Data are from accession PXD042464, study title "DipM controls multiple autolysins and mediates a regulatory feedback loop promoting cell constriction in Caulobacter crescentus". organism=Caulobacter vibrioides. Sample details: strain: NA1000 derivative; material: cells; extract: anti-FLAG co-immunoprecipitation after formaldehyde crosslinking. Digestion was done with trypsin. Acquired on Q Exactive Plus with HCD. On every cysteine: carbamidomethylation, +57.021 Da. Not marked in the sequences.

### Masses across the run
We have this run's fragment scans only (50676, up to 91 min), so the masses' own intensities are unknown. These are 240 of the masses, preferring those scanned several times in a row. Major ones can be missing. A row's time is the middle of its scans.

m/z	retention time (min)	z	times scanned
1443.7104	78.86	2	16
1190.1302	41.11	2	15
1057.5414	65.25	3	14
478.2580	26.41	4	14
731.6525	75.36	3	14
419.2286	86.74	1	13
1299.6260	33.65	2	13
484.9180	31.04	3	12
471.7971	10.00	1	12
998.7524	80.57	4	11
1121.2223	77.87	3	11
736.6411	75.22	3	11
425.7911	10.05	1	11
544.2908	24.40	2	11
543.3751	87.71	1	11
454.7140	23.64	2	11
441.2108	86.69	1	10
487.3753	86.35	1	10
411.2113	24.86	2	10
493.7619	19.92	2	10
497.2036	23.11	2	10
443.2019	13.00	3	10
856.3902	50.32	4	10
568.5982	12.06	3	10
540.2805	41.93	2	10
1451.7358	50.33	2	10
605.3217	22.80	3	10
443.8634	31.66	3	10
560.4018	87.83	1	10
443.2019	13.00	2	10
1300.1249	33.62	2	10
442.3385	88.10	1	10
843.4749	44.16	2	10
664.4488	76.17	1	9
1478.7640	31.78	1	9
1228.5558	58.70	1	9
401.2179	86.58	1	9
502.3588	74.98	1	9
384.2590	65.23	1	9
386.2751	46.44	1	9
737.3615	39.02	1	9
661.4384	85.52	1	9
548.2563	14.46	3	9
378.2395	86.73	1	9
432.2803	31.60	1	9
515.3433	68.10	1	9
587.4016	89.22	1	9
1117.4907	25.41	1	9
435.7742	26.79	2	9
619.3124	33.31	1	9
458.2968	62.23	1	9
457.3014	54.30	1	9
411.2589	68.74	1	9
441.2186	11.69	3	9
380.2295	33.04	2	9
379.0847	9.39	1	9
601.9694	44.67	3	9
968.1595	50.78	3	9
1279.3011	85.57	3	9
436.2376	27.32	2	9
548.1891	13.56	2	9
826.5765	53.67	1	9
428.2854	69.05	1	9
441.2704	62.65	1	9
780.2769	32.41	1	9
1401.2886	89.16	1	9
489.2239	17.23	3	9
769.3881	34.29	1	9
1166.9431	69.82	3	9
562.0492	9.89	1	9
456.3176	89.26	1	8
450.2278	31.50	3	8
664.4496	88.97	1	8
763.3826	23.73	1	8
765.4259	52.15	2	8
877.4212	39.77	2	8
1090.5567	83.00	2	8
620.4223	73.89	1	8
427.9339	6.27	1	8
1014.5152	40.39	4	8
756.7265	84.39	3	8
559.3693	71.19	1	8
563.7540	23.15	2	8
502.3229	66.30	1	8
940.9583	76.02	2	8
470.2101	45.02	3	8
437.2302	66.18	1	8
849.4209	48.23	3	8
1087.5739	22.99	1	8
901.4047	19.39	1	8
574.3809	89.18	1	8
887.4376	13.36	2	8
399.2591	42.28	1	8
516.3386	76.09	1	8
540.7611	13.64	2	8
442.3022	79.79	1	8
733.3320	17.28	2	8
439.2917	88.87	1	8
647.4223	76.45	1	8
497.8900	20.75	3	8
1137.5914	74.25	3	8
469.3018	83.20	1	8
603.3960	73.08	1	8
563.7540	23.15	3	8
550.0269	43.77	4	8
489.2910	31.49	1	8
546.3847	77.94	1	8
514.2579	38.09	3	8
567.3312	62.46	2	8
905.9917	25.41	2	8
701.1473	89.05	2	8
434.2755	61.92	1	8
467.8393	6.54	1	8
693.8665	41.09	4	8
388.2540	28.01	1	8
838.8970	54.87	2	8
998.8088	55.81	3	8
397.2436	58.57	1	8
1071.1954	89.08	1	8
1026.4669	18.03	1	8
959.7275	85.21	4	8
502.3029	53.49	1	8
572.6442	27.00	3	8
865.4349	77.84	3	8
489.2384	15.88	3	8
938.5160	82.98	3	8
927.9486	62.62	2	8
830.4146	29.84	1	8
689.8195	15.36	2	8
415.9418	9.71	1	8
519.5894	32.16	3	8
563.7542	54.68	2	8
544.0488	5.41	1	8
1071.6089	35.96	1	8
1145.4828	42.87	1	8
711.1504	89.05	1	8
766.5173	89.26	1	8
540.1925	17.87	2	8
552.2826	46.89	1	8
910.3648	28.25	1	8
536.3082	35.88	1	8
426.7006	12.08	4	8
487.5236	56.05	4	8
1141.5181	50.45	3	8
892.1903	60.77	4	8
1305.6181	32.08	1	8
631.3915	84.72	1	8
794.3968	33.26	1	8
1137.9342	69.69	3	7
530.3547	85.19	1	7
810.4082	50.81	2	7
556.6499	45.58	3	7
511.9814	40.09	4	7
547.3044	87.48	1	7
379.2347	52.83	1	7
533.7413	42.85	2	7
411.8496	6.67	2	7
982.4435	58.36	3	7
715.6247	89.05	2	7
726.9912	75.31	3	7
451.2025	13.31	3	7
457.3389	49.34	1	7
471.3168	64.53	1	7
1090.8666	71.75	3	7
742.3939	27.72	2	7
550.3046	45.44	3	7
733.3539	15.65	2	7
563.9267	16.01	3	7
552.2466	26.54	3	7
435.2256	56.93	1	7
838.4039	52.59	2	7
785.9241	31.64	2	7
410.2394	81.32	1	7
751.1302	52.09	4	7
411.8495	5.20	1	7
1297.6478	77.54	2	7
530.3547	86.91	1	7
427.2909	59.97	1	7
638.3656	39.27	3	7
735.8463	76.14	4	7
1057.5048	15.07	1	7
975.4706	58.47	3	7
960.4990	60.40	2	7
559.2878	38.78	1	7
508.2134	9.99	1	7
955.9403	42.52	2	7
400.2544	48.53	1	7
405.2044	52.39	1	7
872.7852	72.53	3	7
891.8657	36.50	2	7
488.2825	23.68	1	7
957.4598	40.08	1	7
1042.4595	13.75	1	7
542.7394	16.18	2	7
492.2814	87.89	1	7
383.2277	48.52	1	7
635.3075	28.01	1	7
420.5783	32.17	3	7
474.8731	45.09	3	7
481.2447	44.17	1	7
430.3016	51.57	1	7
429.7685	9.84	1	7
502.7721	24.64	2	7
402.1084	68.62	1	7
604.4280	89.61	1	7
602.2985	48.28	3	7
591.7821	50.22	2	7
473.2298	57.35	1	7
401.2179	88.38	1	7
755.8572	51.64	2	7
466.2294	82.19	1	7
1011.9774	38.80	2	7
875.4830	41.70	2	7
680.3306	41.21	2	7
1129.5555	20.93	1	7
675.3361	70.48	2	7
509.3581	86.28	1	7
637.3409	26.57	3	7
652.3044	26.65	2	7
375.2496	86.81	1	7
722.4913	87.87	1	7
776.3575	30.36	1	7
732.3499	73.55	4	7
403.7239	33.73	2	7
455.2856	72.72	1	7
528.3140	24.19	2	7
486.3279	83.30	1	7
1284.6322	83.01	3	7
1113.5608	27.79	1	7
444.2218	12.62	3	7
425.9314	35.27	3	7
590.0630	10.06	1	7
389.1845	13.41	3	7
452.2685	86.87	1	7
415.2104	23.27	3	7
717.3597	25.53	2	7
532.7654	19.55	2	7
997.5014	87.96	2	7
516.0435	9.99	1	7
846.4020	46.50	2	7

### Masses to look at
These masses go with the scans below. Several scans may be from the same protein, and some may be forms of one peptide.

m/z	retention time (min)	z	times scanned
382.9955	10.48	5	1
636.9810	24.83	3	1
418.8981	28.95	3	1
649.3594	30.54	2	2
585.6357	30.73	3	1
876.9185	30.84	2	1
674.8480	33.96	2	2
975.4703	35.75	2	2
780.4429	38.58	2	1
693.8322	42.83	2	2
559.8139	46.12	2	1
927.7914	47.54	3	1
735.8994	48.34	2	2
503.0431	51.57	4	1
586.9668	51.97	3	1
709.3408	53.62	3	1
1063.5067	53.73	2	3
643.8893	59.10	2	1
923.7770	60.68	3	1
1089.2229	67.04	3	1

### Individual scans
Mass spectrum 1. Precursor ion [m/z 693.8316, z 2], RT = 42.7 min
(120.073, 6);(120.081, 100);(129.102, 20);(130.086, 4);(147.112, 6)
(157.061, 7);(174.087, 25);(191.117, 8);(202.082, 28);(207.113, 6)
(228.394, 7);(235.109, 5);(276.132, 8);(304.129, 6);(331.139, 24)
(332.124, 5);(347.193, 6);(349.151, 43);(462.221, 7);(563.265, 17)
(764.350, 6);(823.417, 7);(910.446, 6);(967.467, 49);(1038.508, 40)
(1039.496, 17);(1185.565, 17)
Fragment annotation: 120.081 is imm. F; 129.102 is y1-H2O; 130.086 is y1-NH3; 147.112 is y1; 174.087 is a2; 202.082 is b2; 207.113 is int SF-CO; 235.109 is int SF; 276.132 is int FAG; 331.139 is b3-H2O; 332.124 is b3-NH3; 347.193 is y3; 349.151 is b3; 462.221 is y4; 563.265 is y5; 823.417 is y7; 910.446 is y8; 967.467 is y9; 1038.508 is y10; 1185.565 is y11
Rank 1: NSFAGSFLTDAEK, 99%
Protein: Adenine deaminase (CCNA_03284, B8H3Z4)

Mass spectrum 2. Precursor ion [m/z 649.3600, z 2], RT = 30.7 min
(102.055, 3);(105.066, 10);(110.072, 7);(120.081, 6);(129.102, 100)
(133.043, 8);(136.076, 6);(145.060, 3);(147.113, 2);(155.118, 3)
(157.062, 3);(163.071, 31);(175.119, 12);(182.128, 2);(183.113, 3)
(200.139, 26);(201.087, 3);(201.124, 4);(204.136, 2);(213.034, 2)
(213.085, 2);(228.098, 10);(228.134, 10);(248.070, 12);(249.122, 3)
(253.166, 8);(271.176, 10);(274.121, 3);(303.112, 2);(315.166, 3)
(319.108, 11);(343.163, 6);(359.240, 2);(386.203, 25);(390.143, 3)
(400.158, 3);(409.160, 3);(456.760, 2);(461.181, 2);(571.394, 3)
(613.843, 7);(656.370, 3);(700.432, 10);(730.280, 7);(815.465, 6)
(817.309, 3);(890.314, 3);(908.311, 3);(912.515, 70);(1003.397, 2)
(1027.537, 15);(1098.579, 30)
Fragment annotation: 102.055 is imm. E; 175.119 is y1; 182.128 is b2-H2O; 183.113 is b2-NH3; 200.139 is b2; 213.085 is int DP; 253.166 is b3-H2O; 271.176 is b3; 315.166 is int KAD; 359.240 is y3; 386.203 is b4; 456.760 is y8 2+; 571.394 is y5; 613.843 is y11 2+; 700.432 is y6; 815.465 is y7; 912.515 is y8; 1027.537 is y9; 1098.579 is y10
Rank 1: AKADPDEVLALR, 99%
Protein: Lumazine-binding domain protein (CCNA_00889, A0A0H3C5U5)

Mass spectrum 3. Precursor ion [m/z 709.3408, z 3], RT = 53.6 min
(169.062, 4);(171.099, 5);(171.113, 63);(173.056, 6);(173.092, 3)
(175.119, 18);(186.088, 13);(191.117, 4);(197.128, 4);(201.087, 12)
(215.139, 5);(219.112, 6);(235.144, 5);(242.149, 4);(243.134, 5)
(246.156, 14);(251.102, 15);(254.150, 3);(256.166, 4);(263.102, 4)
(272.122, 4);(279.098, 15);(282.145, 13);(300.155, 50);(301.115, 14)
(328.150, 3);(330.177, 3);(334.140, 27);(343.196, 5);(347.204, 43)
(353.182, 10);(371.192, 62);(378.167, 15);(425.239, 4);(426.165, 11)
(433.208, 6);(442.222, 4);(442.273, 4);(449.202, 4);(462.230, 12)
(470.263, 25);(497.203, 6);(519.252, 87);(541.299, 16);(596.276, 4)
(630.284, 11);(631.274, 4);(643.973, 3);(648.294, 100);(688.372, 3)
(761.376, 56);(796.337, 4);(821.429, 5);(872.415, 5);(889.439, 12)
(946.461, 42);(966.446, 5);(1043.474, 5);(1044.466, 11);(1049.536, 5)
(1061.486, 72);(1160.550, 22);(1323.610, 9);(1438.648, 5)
Fragment annotation: 171.113 is b2; 173.056 is int DG; 173.092 is int TA; 175.119 is y1; 186.088 is int GQ; 191.117 is int AF-CO; 201.087 is int EA; 215.139 is int LE-CO; 219.112 is int AF; 242.149 is int QL; 243.134 is int LE; 246.156 is y2; 251.102 is int DY-CO; 263.102 is int FD; 272.122 is int VDG; 279.098 is int DY; 282.145 is b3-H2O; 300.155 is b3; 301.115 is int DGQ; 330.177 is y3-NH3; 334.140 is int AFD; 343.196 is a4; 347.204 is y3; 353.182 is b4-H2O; 371.192 is b4; 378.167 is int DYV; 426.165 is int FDY; 433.208 is int VAFD; 462.230 is y4; 470.263 is b5; 497.203 is int AFDY; 519.252 is y5; 541.299 is b6; 630.284 is y6-H2O; 631.274 is y6-NH3; 648.294 is y6; 688.372 is b7; 761.376 is y7; 872.415 is y8-NH3; 889.439 is y8; 946.461 is y9; 966.446 is b9; 1043.474 is y10-H2O; 1044.466 is y10-NH3; 1061.486 is y10; 1160.550 is y11; 1323.610 is y12; 1438.648 is y13
Rank 1: AVEAVAFDYVDGQLEGDTAR, 99%
Protein: Lumazine-binding domain protein (CCNA_00889, A0A0H3C5U5)

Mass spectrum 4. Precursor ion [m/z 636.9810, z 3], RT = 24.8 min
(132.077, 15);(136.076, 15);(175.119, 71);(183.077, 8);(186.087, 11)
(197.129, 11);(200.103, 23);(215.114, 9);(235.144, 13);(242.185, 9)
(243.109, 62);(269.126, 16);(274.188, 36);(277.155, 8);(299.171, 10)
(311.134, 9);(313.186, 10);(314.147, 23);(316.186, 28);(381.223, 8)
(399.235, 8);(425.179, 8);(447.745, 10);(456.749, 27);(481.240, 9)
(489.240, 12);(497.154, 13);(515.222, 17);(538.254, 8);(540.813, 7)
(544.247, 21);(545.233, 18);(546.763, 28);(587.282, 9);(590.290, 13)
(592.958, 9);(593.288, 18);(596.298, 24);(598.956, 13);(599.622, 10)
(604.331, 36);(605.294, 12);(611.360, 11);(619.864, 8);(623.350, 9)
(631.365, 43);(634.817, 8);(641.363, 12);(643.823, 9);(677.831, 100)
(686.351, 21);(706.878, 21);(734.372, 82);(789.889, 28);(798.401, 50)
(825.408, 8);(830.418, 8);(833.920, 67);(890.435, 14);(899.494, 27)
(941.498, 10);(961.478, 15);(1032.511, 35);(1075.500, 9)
Fragment annotation: 136.076 is imm. Y; 175.119 is y1; 186.087 is int GQ; 200.103 is int QA; 215.114 is a3; 243.109 is b3; 277.155 is int IY; 313.186 is int AQI; 314.147 is b4; 316.186 is y6 2+; 425.179 is b5-NH3; 481.240 is y9 2+; 546.763 is y10 2+; 596.298 is y11 2+; 631.365 is y6; 677.831 is y12 2+; 734.372 is y13 2+; 789.889 is y14-NH3 2+; 798.401 is y14 2+; 825.408 is y15-NH3 2+; 830.418 is y8-NH3; 833.920 is y15 2+; 961.478 is y9; 1075.500 is y10-NH3
Rank 1: GGQAQIYVMNTDGSGVRR, 99%
Protein: Tol-Pal system protein TolB (tolB, Q9A3H4)

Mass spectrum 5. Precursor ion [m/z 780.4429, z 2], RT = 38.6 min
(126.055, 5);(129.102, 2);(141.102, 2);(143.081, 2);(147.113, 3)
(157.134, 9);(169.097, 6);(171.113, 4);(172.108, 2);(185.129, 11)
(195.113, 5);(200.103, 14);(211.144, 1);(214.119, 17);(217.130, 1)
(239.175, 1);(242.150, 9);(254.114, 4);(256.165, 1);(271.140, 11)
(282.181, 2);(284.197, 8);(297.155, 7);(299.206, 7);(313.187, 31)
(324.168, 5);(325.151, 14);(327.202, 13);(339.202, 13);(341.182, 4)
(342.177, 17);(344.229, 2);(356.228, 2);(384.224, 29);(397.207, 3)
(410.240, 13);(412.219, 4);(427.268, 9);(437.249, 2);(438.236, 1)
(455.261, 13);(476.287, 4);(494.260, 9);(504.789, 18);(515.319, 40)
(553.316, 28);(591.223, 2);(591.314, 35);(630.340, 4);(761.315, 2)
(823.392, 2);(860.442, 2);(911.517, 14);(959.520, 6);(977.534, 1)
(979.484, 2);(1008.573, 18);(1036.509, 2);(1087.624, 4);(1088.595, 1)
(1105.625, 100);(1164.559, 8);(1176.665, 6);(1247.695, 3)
Fragment annotation: 129.102 is y1-H2O; 141.102 is int AP-CO; 143.081 is int AA; 147.113 is y1; 157.134 is a2; 169.097 is int AP; 172.108 is int QA-CO; 185.129 is b2; 195.113 is int PP; 200.103 is int QA; 242.150 is int LQ; 271.140 is int QAA; 282.181 is int PAL; 313.187 is b3; 356.228 is a4; 384.224 is b4; 397.207 is int PALD; 427.268 is a5; 437.249 is b5-H2O; 438.236 is b5-NH3; 455.261 is b5; 476.287 is int PPPAL; 494.260 is int PPALD; 504.789 is y10 2+; 515.319 is y5; 553.316 is y11 2+; 591.314 is int PPPALD; 630.340 is y6; 911.517 is y9; 1008.573 is y10; 1087.624 is y11-H2O; 1088.595 is y11-NH3; 1105.625 is y11; 1176.665 is y12; 1247.695 is y13
Rank 1: ALQAAPPPALDPATVK, 99%
Protein: Lumazine-binding domain protein (CCNA_00889, A0A0H3C5U5)

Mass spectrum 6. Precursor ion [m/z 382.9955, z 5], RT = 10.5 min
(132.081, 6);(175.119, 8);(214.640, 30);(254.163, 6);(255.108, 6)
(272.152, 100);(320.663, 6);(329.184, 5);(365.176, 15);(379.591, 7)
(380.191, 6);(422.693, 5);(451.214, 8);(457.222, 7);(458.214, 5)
Fragment annotation: nothing assigned
Rank 1: no reliable match

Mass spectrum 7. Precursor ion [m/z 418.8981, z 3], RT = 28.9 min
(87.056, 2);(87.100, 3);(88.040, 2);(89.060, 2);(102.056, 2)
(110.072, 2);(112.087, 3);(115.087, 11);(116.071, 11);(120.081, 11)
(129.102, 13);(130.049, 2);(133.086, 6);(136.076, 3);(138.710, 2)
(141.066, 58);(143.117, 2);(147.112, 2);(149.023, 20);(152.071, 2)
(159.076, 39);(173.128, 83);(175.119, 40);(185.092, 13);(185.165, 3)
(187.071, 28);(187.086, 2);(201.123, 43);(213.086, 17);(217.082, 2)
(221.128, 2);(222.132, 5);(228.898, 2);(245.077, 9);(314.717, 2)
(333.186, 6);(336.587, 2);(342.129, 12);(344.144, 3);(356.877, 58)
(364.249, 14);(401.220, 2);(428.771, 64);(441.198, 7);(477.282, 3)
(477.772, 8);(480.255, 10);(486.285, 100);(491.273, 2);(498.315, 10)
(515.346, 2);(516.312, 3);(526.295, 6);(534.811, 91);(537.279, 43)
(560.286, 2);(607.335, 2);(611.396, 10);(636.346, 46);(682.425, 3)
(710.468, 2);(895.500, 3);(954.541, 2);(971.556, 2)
Fragment annotation: 88.040 is imm. D; 102.056 is imm. E; 112.087 is imm. R-NH3; 159.076 is a2; 175.119 is y1; 185.092 is int DP-CO; 187.071 is b2; 213.086 is int DP; 217.082 is int DE-CO; 245.077 is int DE; 314.717 is y5 2+; 342.129 is int PDE; 344.144 is int DEV; 356.877 is y9 3+; 364.249 is y6 2+; 428.771 is y7 2+; 441.198 is int PDEV; 477.282 is y8-H2O 2+; 477.772 is y8-NH3 2+; 486.285 is y8 2+; 498.315 is y4-NH3; 515.346 is y4; 526.295 is y9-NH3 2+; 534.811 is y9 2+; 611.396 is y5-NH3; 710.468 is y6-NH3; 954.541 is y8-NH3; 971.556 is y8
Rank 1: ADPDEVLALRR, 99%
Protein: Lumazine-binding domain protein (CCNA_00889, A0A0H3C5U5)
Probably mixed in: SLVGFGTR [z=2] - 201.123 is b2; 333.186 is y3; 480.255 is y4; 537.279 is y5; 636.346 is y6

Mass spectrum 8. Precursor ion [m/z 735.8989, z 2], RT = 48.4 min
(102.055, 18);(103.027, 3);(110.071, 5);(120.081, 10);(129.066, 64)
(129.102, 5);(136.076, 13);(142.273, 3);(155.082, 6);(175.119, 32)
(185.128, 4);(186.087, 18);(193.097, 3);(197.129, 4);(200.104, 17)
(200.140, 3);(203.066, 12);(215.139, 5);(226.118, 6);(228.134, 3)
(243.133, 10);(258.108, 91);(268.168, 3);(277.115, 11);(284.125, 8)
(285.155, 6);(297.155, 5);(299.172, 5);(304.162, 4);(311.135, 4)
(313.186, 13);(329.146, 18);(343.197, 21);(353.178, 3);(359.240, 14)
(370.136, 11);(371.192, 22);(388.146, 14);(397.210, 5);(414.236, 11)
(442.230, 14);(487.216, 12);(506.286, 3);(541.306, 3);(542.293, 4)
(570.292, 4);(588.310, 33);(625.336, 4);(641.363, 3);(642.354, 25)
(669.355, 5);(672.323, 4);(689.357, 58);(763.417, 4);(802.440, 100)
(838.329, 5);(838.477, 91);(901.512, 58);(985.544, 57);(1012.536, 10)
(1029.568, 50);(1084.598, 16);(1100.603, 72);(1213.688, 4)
Fragment annotation: 102.055 is imm. E; 129.066 is b2; 175.119 is y1; 185.128 is int IA; 197.129 is int IT-H2O; 200.104 is int AQ; 200.140 is int QV-CO; 215.139 is int IT; 228.134 is int QV; 243.133 is int EI; 258.108 is b3; 285.155 is int GNL; 299.172 is int AQV; 304.162 is y2; 313.186 is int IAQ; 343.197 is a4; 353.178 is b4-H2O; 371.192 is b4; 414.236 is a5; 442.230 is b5; 506.286 is y9-H2O 2+; 542.293 is y10-NH3 2+; 570.292 is b6; 588.310 is y5; 641.363 is a7; 669.355 is b7; 689.357 is y6; 802.440 is y7; 901.512 is y8; 1012.536 is y9-NH3; 1029.568 is y9; 1100.603 is y10; 1213.688 is y11
Rank 1: GAEIAQVITGNLER, 99%
Protein: Tol-Pal system protein TolB (tolB, Q9A3H4)

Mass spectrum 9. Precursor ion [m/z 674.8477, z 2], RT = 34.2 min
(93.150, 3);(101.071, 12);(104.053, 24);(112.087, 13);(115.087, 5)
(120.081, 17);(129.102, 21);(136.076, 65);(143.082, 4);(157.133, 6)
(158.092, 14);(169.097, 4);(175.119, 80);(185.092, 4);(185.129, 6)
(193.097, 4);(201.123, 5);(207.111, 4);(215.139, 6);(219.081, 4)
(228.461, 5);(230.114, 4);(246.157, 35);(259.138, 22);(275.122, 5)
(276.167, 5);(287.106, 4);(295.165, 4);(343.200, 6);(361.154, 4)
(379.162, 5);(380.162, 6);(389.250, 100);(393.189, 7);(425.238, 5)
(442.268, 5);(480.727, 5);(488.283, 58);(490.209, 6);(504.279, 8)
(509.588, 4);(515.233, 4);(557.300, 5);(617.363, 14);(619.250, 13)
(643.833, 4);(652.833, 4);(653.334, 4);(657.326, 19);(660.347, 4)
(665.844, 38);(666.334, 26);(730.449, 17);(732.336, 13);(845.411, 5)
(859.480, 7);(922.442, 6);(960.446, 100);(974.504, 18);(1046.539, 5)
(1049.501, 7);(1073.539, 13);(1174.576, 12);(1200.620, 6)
Fragment annotation: 104.053 is imm. M; 112.087 is imm. R-NH3; 158.092 is y1-NH3; 175.119 is y1; 215.139 is int LT; 219.081 is b2; 259.138 is y2-NH3; 276.167 is y2; 389.250 is y3; 480.727 is b8 2+; 490.209 is b4; 504.279 is y4; 557.300 is y9-NH3 2+; 617.363 is y5; 619.250 is b5; 665.844 is precursor-H2O 2+; 666.334 is precursor-NH3 2+; 730.449 is y6; 732.336 is b6; 845.411 is b7; 859.480 is y7; 960.446 is b8; 974.504 is y8; 1073.539 is b9; 1174.576 is b10; 1200.620 is y10-NH3
Rank 1: MSRDELIDLTR, 99%
Protein: Lumazine-binding domain protein (CCNA_00889, A0A0H3C5U5)

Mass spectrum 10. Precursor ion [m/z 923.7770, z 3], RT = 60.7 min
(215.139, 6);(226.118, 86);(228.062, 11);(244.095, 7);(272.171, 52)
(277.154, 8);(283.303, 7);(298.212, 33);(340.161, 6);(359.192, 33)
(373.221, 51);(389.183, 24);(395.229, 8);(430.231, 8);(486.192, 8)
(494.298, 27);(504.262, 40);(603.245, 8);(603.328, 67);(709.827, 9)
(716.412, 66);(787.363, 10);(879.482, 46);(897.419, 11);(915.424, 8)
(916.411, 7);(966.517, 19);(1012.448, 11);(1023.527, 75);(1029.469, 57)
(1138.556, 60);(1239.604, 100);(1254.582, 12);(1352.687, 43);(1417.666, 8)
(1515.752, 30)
Fragment annotation: 215.139 is int LT; 226.118 is int PQ; 244.095 is int DQ; 272.171 is y2; 277.154 is int YL; 298.212 is b3; 340.161 is int NPQ; 373.221 is y3; 389.183 is int PQY; 504.262 is y4; 603.328 is y5; 716.412 is y6; 787.363 is b7; 879.482 is y7; 897.419 is b9-H2O; 915.424 is b9; 966.517 is y8; 1012.448 is b10-NH3; 1023.527 is y9; 1029.469 is b10; 1138.556 is y10; 1239.604 is y11; 1254.582 is b12; 1352.687 is y12; 1515.752 is y13
Rank 1: LAIMDQDGANPQYLTDGSYIVMTPR, 99%
Protein: Tol-Pal system protein TolB (tolB, Q9A3H4)

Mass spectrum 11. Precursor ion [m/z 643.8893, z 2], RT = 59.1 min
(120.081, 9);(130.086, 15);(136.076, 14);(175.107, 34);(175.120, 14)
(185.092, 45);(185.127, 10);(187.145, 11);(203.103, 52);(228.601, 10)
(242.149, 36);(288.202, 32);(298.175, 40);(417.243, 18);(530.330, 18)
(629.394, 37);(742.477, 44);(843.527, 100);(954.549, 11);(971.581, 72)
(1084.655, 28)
Fragment annotation: 175.107 is a2; 175.120 is y1; 185.092 is b2-H2O; 203.103 is b2; 242.149 is int LQ; 288.202 is y2; 298.175 is b3-H2O; 417.243 is y3; 530.330 is y4; 629.394 is y5; 742.477 is y6; 843.527 is y7; 954.549 is y8-NH3; 971.581 is y8; 1084.655 is y9
Rank 1: TTLQTLVIELR, 99%
Protein: DUF2170 domain-containing protein (CCNA_02448, A0A0H3C934)

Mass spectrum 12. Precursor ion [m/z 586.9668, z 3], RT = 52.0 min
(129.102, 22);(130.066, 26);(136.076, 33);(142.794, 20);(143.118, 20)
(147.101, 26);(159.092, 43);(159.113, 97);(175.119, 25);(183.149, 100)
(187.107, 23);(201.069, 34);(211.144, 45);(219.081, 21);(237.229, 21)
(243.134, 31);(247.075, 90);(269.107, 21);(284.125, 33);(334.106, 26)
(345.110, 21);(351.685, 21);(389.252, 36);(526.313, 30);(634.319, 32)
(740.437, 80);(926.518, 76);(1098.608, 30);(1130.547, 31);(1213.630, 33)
Fragment annotation: 159.092 is imm. W; 159.113 is int SV-CO; 175.119 is y1; 187.107 is int SV; 219.081 is a2; 247.075 is b2; 334.106 is b3; 389.252 is y3; 526.313 is y4; 740.437 is y6; 926.518 is y7; 1098.608 is y9; 1213.630 is y10
Rank 1: MDSVIDTAWTIHTLR, 99%
Protein: DUF2170 domain-containing protein (CCNA_02448, A0A0H3C934)

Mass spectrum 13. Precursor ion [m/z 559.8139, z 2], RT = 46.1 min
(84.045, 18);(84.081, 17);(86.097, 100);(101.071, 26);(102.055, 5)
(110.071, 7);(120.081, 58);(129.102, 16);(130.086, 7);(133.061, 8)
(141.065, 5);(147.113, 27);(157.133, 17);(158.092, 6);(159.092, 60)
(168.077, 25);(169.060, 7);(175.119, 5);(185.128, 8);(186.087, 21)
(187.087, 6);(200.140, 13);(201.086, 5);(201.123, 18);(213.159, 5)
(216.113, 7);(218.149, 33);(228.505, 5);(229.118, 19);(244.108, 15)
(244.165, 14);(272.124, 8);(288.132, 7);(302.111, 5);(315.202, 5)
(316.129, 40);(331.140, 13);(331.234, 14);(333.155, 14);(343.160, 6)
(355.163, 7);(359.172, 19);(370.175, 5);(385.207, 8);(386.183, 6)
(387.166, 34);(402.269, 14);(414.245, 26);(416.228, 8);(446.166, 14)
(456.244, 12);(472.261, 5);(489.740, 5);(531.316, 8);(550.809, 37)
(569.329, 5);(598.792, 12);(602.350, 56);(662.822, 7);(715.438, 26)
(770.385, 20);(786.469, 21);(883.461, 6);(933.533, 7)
Fragment annotation: 84.045 is imm. E-H2O; 84.081 is imm. K-NH3; 86.097 is imm. L/I; 101.071 is a1; 102.055 is imm. E; 120.081 is imm. F; 129.102 is y1-H2O; 130.086 is y1-NH3; 147.113 is y1; 157.133 is int AI-CO; 158.092 is a2; 168.077 is b2-H2O; 169.060 is b2-NH3; 185.128 is int AI; 186.087 is b2; 200.140 is y2-H2O; 201.086 is int AE; 201.123 is y2-NH3; 218.149 is y2; 272.124 is int AEA; 316.129 is b3-NH3; 331.234 is y3; 333.155 is b3; 385.207 is int AIAE; 386.183 is b4-H2O; 387.166 is b4-NH3; 402.269 is y4; 531.316 is y5; 550.809 is precursor-H2O 2+; 602.350 is y6; 715.438 is y7; 770.385 is b8-H2O; 786.469 is y8; 883.461 is b9-H2O; 933.533 is y9
Rank 1: QGFAIAEALAK, 99%
Protein: Coenzyme A biosynthesis bifunctional protein CoaBC (coaBC, A0A0H3CEG5)

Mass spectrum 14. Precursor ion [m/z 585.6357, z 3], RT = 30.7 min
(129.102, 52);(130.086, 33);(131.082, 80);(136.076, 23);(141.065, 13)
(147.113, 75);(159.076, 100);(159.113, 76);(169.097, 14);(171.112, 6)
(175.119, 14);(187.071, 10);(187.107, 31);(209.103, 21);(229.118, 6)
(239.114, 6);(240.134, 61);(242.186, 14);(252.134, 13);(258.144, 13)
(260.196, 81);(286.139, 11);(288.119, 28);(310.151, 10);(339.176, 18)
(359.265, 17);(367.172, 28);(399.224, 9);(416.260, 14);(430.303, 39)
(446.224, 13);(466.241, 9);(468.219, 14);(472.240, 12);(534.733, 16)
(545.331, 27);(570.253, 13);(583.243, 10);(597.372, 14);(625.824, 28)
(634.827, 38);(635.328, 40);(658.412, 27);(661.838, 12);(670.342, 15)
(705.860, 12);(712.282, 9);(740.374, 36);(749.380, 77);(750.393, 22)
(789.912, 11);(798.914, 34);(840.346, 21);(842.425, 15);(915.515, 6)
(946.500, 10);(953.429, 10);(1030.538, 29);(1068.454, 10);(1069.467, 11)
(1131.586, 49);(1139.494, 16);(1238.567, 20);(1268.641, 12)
Fragment annotation: 129.102 is y1-H2O; 130.086 is y1-NH3; 131.082 is a2; 141.065 is b2-H2O; 147.113 is y1; 159.076 is b2; 159.113 is int SV-CO; 169.097 is int SV-H2O; 171.112 is int AV; 187.071 is int DA; 187.107 is int SV; 209.103 is int AH; 229.118 is int ID; 239.114 is int HT; 240.134 is b3-H2O; 242.186 is y2-H2O; 258.144 is b3; 260.196 is y2; 286.139 is int DAV; 310.151 is int AHT; 359.265 is y3; 367.172 is int SAAH; 399.224 is int IDAV; 430.303 is y4; 545.331 is y5; 625.824 is y11-H2O 2+; 634.827 is y11 2+; 635.328 is y11 2+ iso1; 658.412 is y6; 661.838 is y12-NH3 2+; 670.342 is y12 2+; 705.860 is y13 2+; 740.374 is y14-H2O 2+; 749.380 is y14 2+; 789.912 is y15-H2O 2+; 798.914 is y15 2+; 842.425 is y16 2+; 915.515 is y8; 1030.538 is y9; 1131.586 is y10; 1268.641 is y11
Rank 1: ASVSAAHTDEQIDAVLK, 99%
Protein: Serine palmitoyltransferase (spt, A0A0H3C7E9)

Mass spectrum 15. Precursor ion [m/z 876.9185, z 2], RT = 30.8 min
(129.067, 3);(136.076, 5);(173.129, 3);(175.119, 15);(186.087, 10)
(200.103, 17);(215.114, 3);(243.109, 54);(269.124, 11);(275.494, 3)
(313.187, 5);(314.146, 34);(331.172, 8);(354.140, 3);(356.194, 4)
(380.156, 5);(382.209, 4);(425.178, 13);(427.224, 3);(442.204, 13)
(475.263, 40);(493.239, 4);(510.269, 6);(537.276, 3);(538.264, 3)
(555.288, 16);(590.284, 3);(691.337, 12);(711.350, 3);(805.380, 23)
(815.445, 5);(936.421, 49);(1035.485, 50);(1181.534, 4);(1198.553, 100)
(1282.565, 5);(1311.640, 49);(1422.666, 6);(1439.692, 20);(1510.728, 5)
Relative to scan 4, this peptide measures about 156.10 Da lighter. The peaks in common include scan 4's b3, b4 and y1. Shifted by that mass: scan 4's y6 to 475.263 (y5 here), y9 to 805.380 (y8 here).
Fragment annotation: 136.076 is imm. Y; 175.119 is y1; 186.087 is int GQ; 200.103 is int QA; 215.114 is a3; 243.109 is b3; 313.187 is int AQI; 314.146 is b4; 425.178 is b5-NH3; 442.204 is b5; 475.263 is y5; 537.276 is b6-H2O; 538.264 is b6-NH3; 555.288 is b6; 590.284 is y6; 691.337 is y7; 711.350 is y13-H2O 2+; 805.380 is y8; 936.421 is y9; 1035.485 is y10; 1181.534 is y11-NH3; 1198.553 is y11; 1311.640 is y12; 1422.666 is y13-NH3; 1439.692 is y13; 1510.728 is y14
Rank 1: GGQAQIYVMNTDGSGVR, 99%
Protein: Tol-Pal system protein TolB (tolB, Q9A3H4)

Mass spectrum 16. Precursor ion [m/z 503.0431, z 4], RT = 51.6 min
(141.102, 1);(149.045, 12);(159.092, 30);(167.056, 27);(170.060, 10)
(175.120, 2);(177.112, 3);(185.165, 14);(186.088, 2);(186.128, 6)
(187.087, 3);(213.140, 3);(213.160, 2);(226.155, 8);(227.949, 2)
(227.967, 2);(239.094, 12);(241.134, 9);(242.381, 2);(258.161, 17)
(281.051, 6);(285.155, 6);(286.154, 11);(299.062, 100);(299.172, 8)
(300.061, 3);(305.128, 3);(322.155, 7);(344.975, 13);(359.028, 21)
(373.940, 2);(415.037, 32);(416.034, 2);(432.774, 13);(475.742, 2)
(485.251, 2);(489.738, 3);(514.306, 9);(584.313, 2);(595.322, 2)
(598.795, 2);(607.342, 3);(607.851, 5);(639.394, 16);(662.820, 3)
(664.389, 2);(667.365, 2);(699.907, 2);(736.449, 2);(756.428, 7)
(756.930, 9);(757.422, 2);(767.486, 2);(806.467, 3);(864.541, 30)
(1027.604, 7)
Fragment annotation: 159.092 is imm. W; 258.161 is a2; 285.155 is int VNA; 286.154 is b2; 299.172 is int NAL; 432.774 is y8 2+; 485.251 is int NALW; 514.306 is y9 2+; 595.322 is b5-NH3; 607.342 is y10 2+; 639.394 is y6; 756.428 is y13 2+; 756.930 is y13 2+ iso1; 767.486 is y7; 864.541 is y8; 1027.604 is y9
Rank 1: WVIVNALWYPKPRPAAK, 90%
Protein: Lumazine-binding domain protein (CCNA_00889, A0A0H3C5U5)

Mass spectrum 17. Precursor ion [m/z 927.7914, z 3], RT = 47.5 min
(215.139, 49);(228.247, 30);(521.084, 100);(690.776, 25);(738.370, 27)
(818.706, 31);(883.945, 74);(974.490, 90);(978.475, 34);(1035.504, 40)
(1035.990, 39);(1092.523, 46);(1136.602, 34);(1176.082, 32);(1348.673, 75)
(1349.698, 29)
Fragment annotation: 215.139 is b2; 883.945 is y16 2+; 1035.504 is y19 2+; 1136.602 is y10; 1176.082 is y22 2+; 1348.673 is y12
Rank 1: ITTDPAIDTSPSFSPDGTKIVFNSDR, 60%; else something unlisted, 40%
Protein: Tol-Pal system protein TolB (tolB, Q9A3H4), if the peptide is right

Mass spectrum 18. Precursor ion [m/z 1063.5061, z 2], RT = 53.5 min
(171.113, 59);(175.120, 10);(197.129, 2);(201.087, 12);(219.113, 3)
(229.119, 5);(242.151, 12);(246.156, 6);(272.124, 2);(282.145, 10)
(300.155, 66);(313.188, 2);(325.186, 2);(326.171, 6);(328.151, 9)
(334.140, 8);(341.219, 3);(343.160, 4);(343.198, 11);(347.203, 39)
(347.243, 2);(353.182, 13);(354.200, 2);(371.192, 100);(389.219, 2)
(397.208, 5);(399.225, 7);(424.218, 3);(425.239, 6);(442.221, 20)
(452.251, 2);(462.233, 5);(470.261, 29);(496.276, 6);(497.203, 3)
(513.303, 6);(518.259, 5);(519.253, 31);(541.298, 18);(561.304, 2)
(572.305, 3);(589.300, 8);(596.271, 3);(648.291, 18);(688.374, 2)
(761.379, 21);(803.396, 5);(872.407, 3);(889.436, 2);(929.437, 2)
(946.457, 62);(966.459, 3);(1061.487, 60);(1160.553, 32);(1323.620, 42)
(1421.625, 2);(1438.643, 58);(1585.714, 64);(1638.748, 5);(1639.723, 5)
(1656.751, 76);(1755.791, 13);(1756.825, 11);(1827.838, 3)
Same neutral mass as scan 3, at another charge and at about the same time. Shared peaks include scan 3's y6, y7, y8, y9, y10, y11, y12 and y13.
Fragment annotation: 171.113 is b2; 175.120 is y1; 201.087 is int EA; 219.113 is int AF; 229.119 is int VE; 242.151 is int QL; 246.156 is y2; 272.124 is int VDG; 282.145 is b3-H2O; 300.155 is b3; 334.140 is int AFD; 343.198 is a4; 347.203 is y3; 353.182 is b4-H2O; 371.192 is b4; 389.219 is int AVAF; 399.225 is int VEAV; 452.251 is b5-H2O; 462.233 is y4; 470.261 is b5; 497.203 is int AFDY; 513.303 is a6; 519.253 is y5; 541.298 is b6; 648.291 is y6; 761.379 is y7; 803.396 is b8; 872.407 is y8-NH3; 889.436 is y8; 929.437 is y9-NH3; 946.457 is y9; 966.459 is b9; 1061.487 is y10; 1160.553 is y11; 1323.620 is y12; 1421.625 is y13-NH3; 1438.643 is y13; 1585.714 is y14; 1638.748 is y15-H2O; 1639.723 is y15-NH3; 1656.751 is y15
Rank 1: AVEAVAFDYVDGQLEGDTAR, 99%
Protein: Lumazine-binding domain protein (CCNA_00889, A0A0H3C5U5)

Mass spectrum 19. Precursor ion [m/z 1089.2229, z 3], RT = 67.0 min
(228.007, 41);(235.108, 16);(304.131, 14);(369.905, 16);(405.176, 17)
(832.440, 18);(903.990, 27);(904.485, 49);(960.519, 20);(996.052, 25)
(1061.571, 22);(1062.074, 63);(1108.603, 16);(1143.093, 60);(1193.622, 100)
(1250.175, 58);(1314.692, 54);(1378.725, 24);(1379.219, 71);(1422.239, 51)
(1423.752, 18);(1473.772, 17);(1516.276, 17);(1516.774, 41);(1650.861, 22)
Fragment annotation: 235.108 is b2; 304.131 is b3-H2O; 405.176 is b4-H2O; 832.440 is y7; 903.990 is y16 2+; 904.485 is y16 2+ iso1; 960.519 is y17 2+; 996.052 is y18 2+; 1061.571 is y19 2+; 1108.603 is y9; 1143.093 is y20 2+; 1193.622 is y21 2+; 1250.175 is y22 2+; 1314.692 is y23 2+; 1378.725 is y24 2+; 1379.219 is y24 2+ iso1; 1422.239 is y25 2+; 1516.276 is y27 2+; 1516.774 is y27 2+ iso1; 1650.861 is y15
Rank 1: FSSTSQELTYMALRPTGSSIYLLNLETSR, 99%
Protein: Tol-Pal system protein TolB (tolB, Q9A3H4)

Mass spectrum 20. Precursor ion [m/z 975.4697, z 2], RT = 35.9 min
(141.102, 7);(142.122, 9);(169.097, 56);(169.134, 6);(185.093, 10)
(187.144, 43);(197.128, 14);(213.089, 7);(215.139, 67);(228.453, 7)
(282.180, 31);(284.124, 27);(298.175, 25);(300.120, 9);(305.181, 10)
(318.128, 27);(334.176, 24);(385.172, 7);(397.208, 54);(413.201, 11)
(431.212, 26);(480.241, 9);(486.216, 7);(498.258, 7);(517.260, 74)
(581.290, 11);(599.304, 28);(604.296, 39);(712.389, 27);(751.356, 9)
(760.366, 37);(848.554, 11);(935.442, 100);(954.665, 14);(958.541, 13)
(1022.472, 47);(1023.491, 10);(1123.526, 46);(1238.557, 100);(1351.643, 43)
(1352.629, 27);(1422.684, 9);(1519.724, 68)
Fragment annotation: 141.102 is int PA-CO; 169.097 is int PA; 185.093 is int SP; 187.144 is a2; 197.128 is b2-H2O; 213.089 is int DP; 215.139 is b2; 282.180 is int PAI; 284.124 is int DPA; 298.175 is b3-H2O; 300.120 is int SPD; 305.181 is y3; 318.128 is int TTD; 385.172 is int TDPA; 397.208 is int DPAI; 413.201 is b4-H2O; 431.212 is b4; 498.258 is int PAIDT; 517.260 is y5; 581.290 is b6-H2O; 599.304 is b6; 604.296 is y6; 712.389 is b7; 751.356 is y7; 760.366 is y15 2+; 935.442 is y9; 1022.472 is y10; 1123.526 is y11; 1238.557 is y12; 1351.643 is y13; 1422.684 is y14; 1519.724 is y15
Rank 1: ITTDPAIDTSPSFSPDGTK, 99%
Protein: Tol-Pal system protein TolB (tolB, Q9A3H4)

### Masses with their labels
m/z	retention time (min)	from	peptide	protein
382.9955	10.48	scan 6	unknown	-
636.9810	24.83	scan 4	GGQAQIYVMNTDGSGVRR	tolB
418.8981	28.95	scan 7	ADPDEVLALRR	Lumazine-binding domain protein (A0A0H3C5U5)
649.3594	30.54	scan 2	AKADPDEVLALR	Lumazine-binding domain protein (A0A0H3C5U5)
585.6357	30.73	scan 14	ASVSAAHTDEQIDAVLK	spt
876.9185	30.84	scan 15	GGQAQIYVMNTDGSGVR	tolB
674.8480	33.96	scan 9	MSRDELIDLTR	Lumazine-binding domain protein (A0A0H3C5U5)
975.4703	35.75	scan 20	ITTDPAIDTSPSFSPDGTK	tolB
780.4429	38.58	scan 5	ALQAAPPPALDPATVK	Lumazine-binding domain protein (A0A0H3C5U5)
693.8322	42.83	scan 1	NSFAGSFLTDAEK	CCNA_03284
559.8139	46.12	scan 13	QGFAIAEALAK	coaBC
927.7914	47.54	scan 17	ITTDPAIDTSPSFSPDGTKIVFNSDR (uncertain)	tolB, if the peptide is right
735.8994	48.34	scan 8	GAEIAQVITGNLER	tolB
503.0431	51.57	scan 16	WVIVNALWYPKPRPAAK	Lumazine-binding domain protein (A0A0H3C5U5)
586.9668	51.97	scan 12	MDSVIDTAWTIHTLR	DUF2170 domain-containing protein (A0A0H3C934)
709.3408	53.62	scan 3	AVEAVAFDYVDGQLEGDTAR	Lumazine-binding domain protein (A0A0H3C5U5)
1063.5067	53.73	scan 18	AVEAVAFDYVDGQLEGDTAR	Lumazine-binding domain protein (A0A0H3C5U5)
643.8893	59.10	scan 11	TTLQTLVIELR	DUF2170 domain-containing protein (A0A0H3C934)
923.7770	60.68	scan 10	LAIMDQDGANPQYLTDGSYIVMTPR	tolB
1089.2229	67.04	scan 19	FSSTSQELTYMALRPTGSSIYLLNLETSR	tolB

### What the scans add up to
- Scans 2, 3, 5, 7, 9, 16 and 18: 6 peptides of Lumazine-binding domain protein (CCNA_00889, A0A0H3C5U5). These scans cover residues 10-45, 61-84 and 131-147 of its 147 residues.
- Scans 4, 8, 10, 15, 19 and 20: 6 peptides of Tol-Pal system protein TolB (tolB, Q9A3H4). These scans cover residues 52-65, 183-236, 284-302 and 310-327 of its 432 residues. Scan 17 may belong here too.
- Scans 11 and 12: 2 peptides of DUF2170 domain-containing protein (CCNA_02448, A0A0H3C934). These scans cover residues 72-86 and 188-198 of its 223 residues.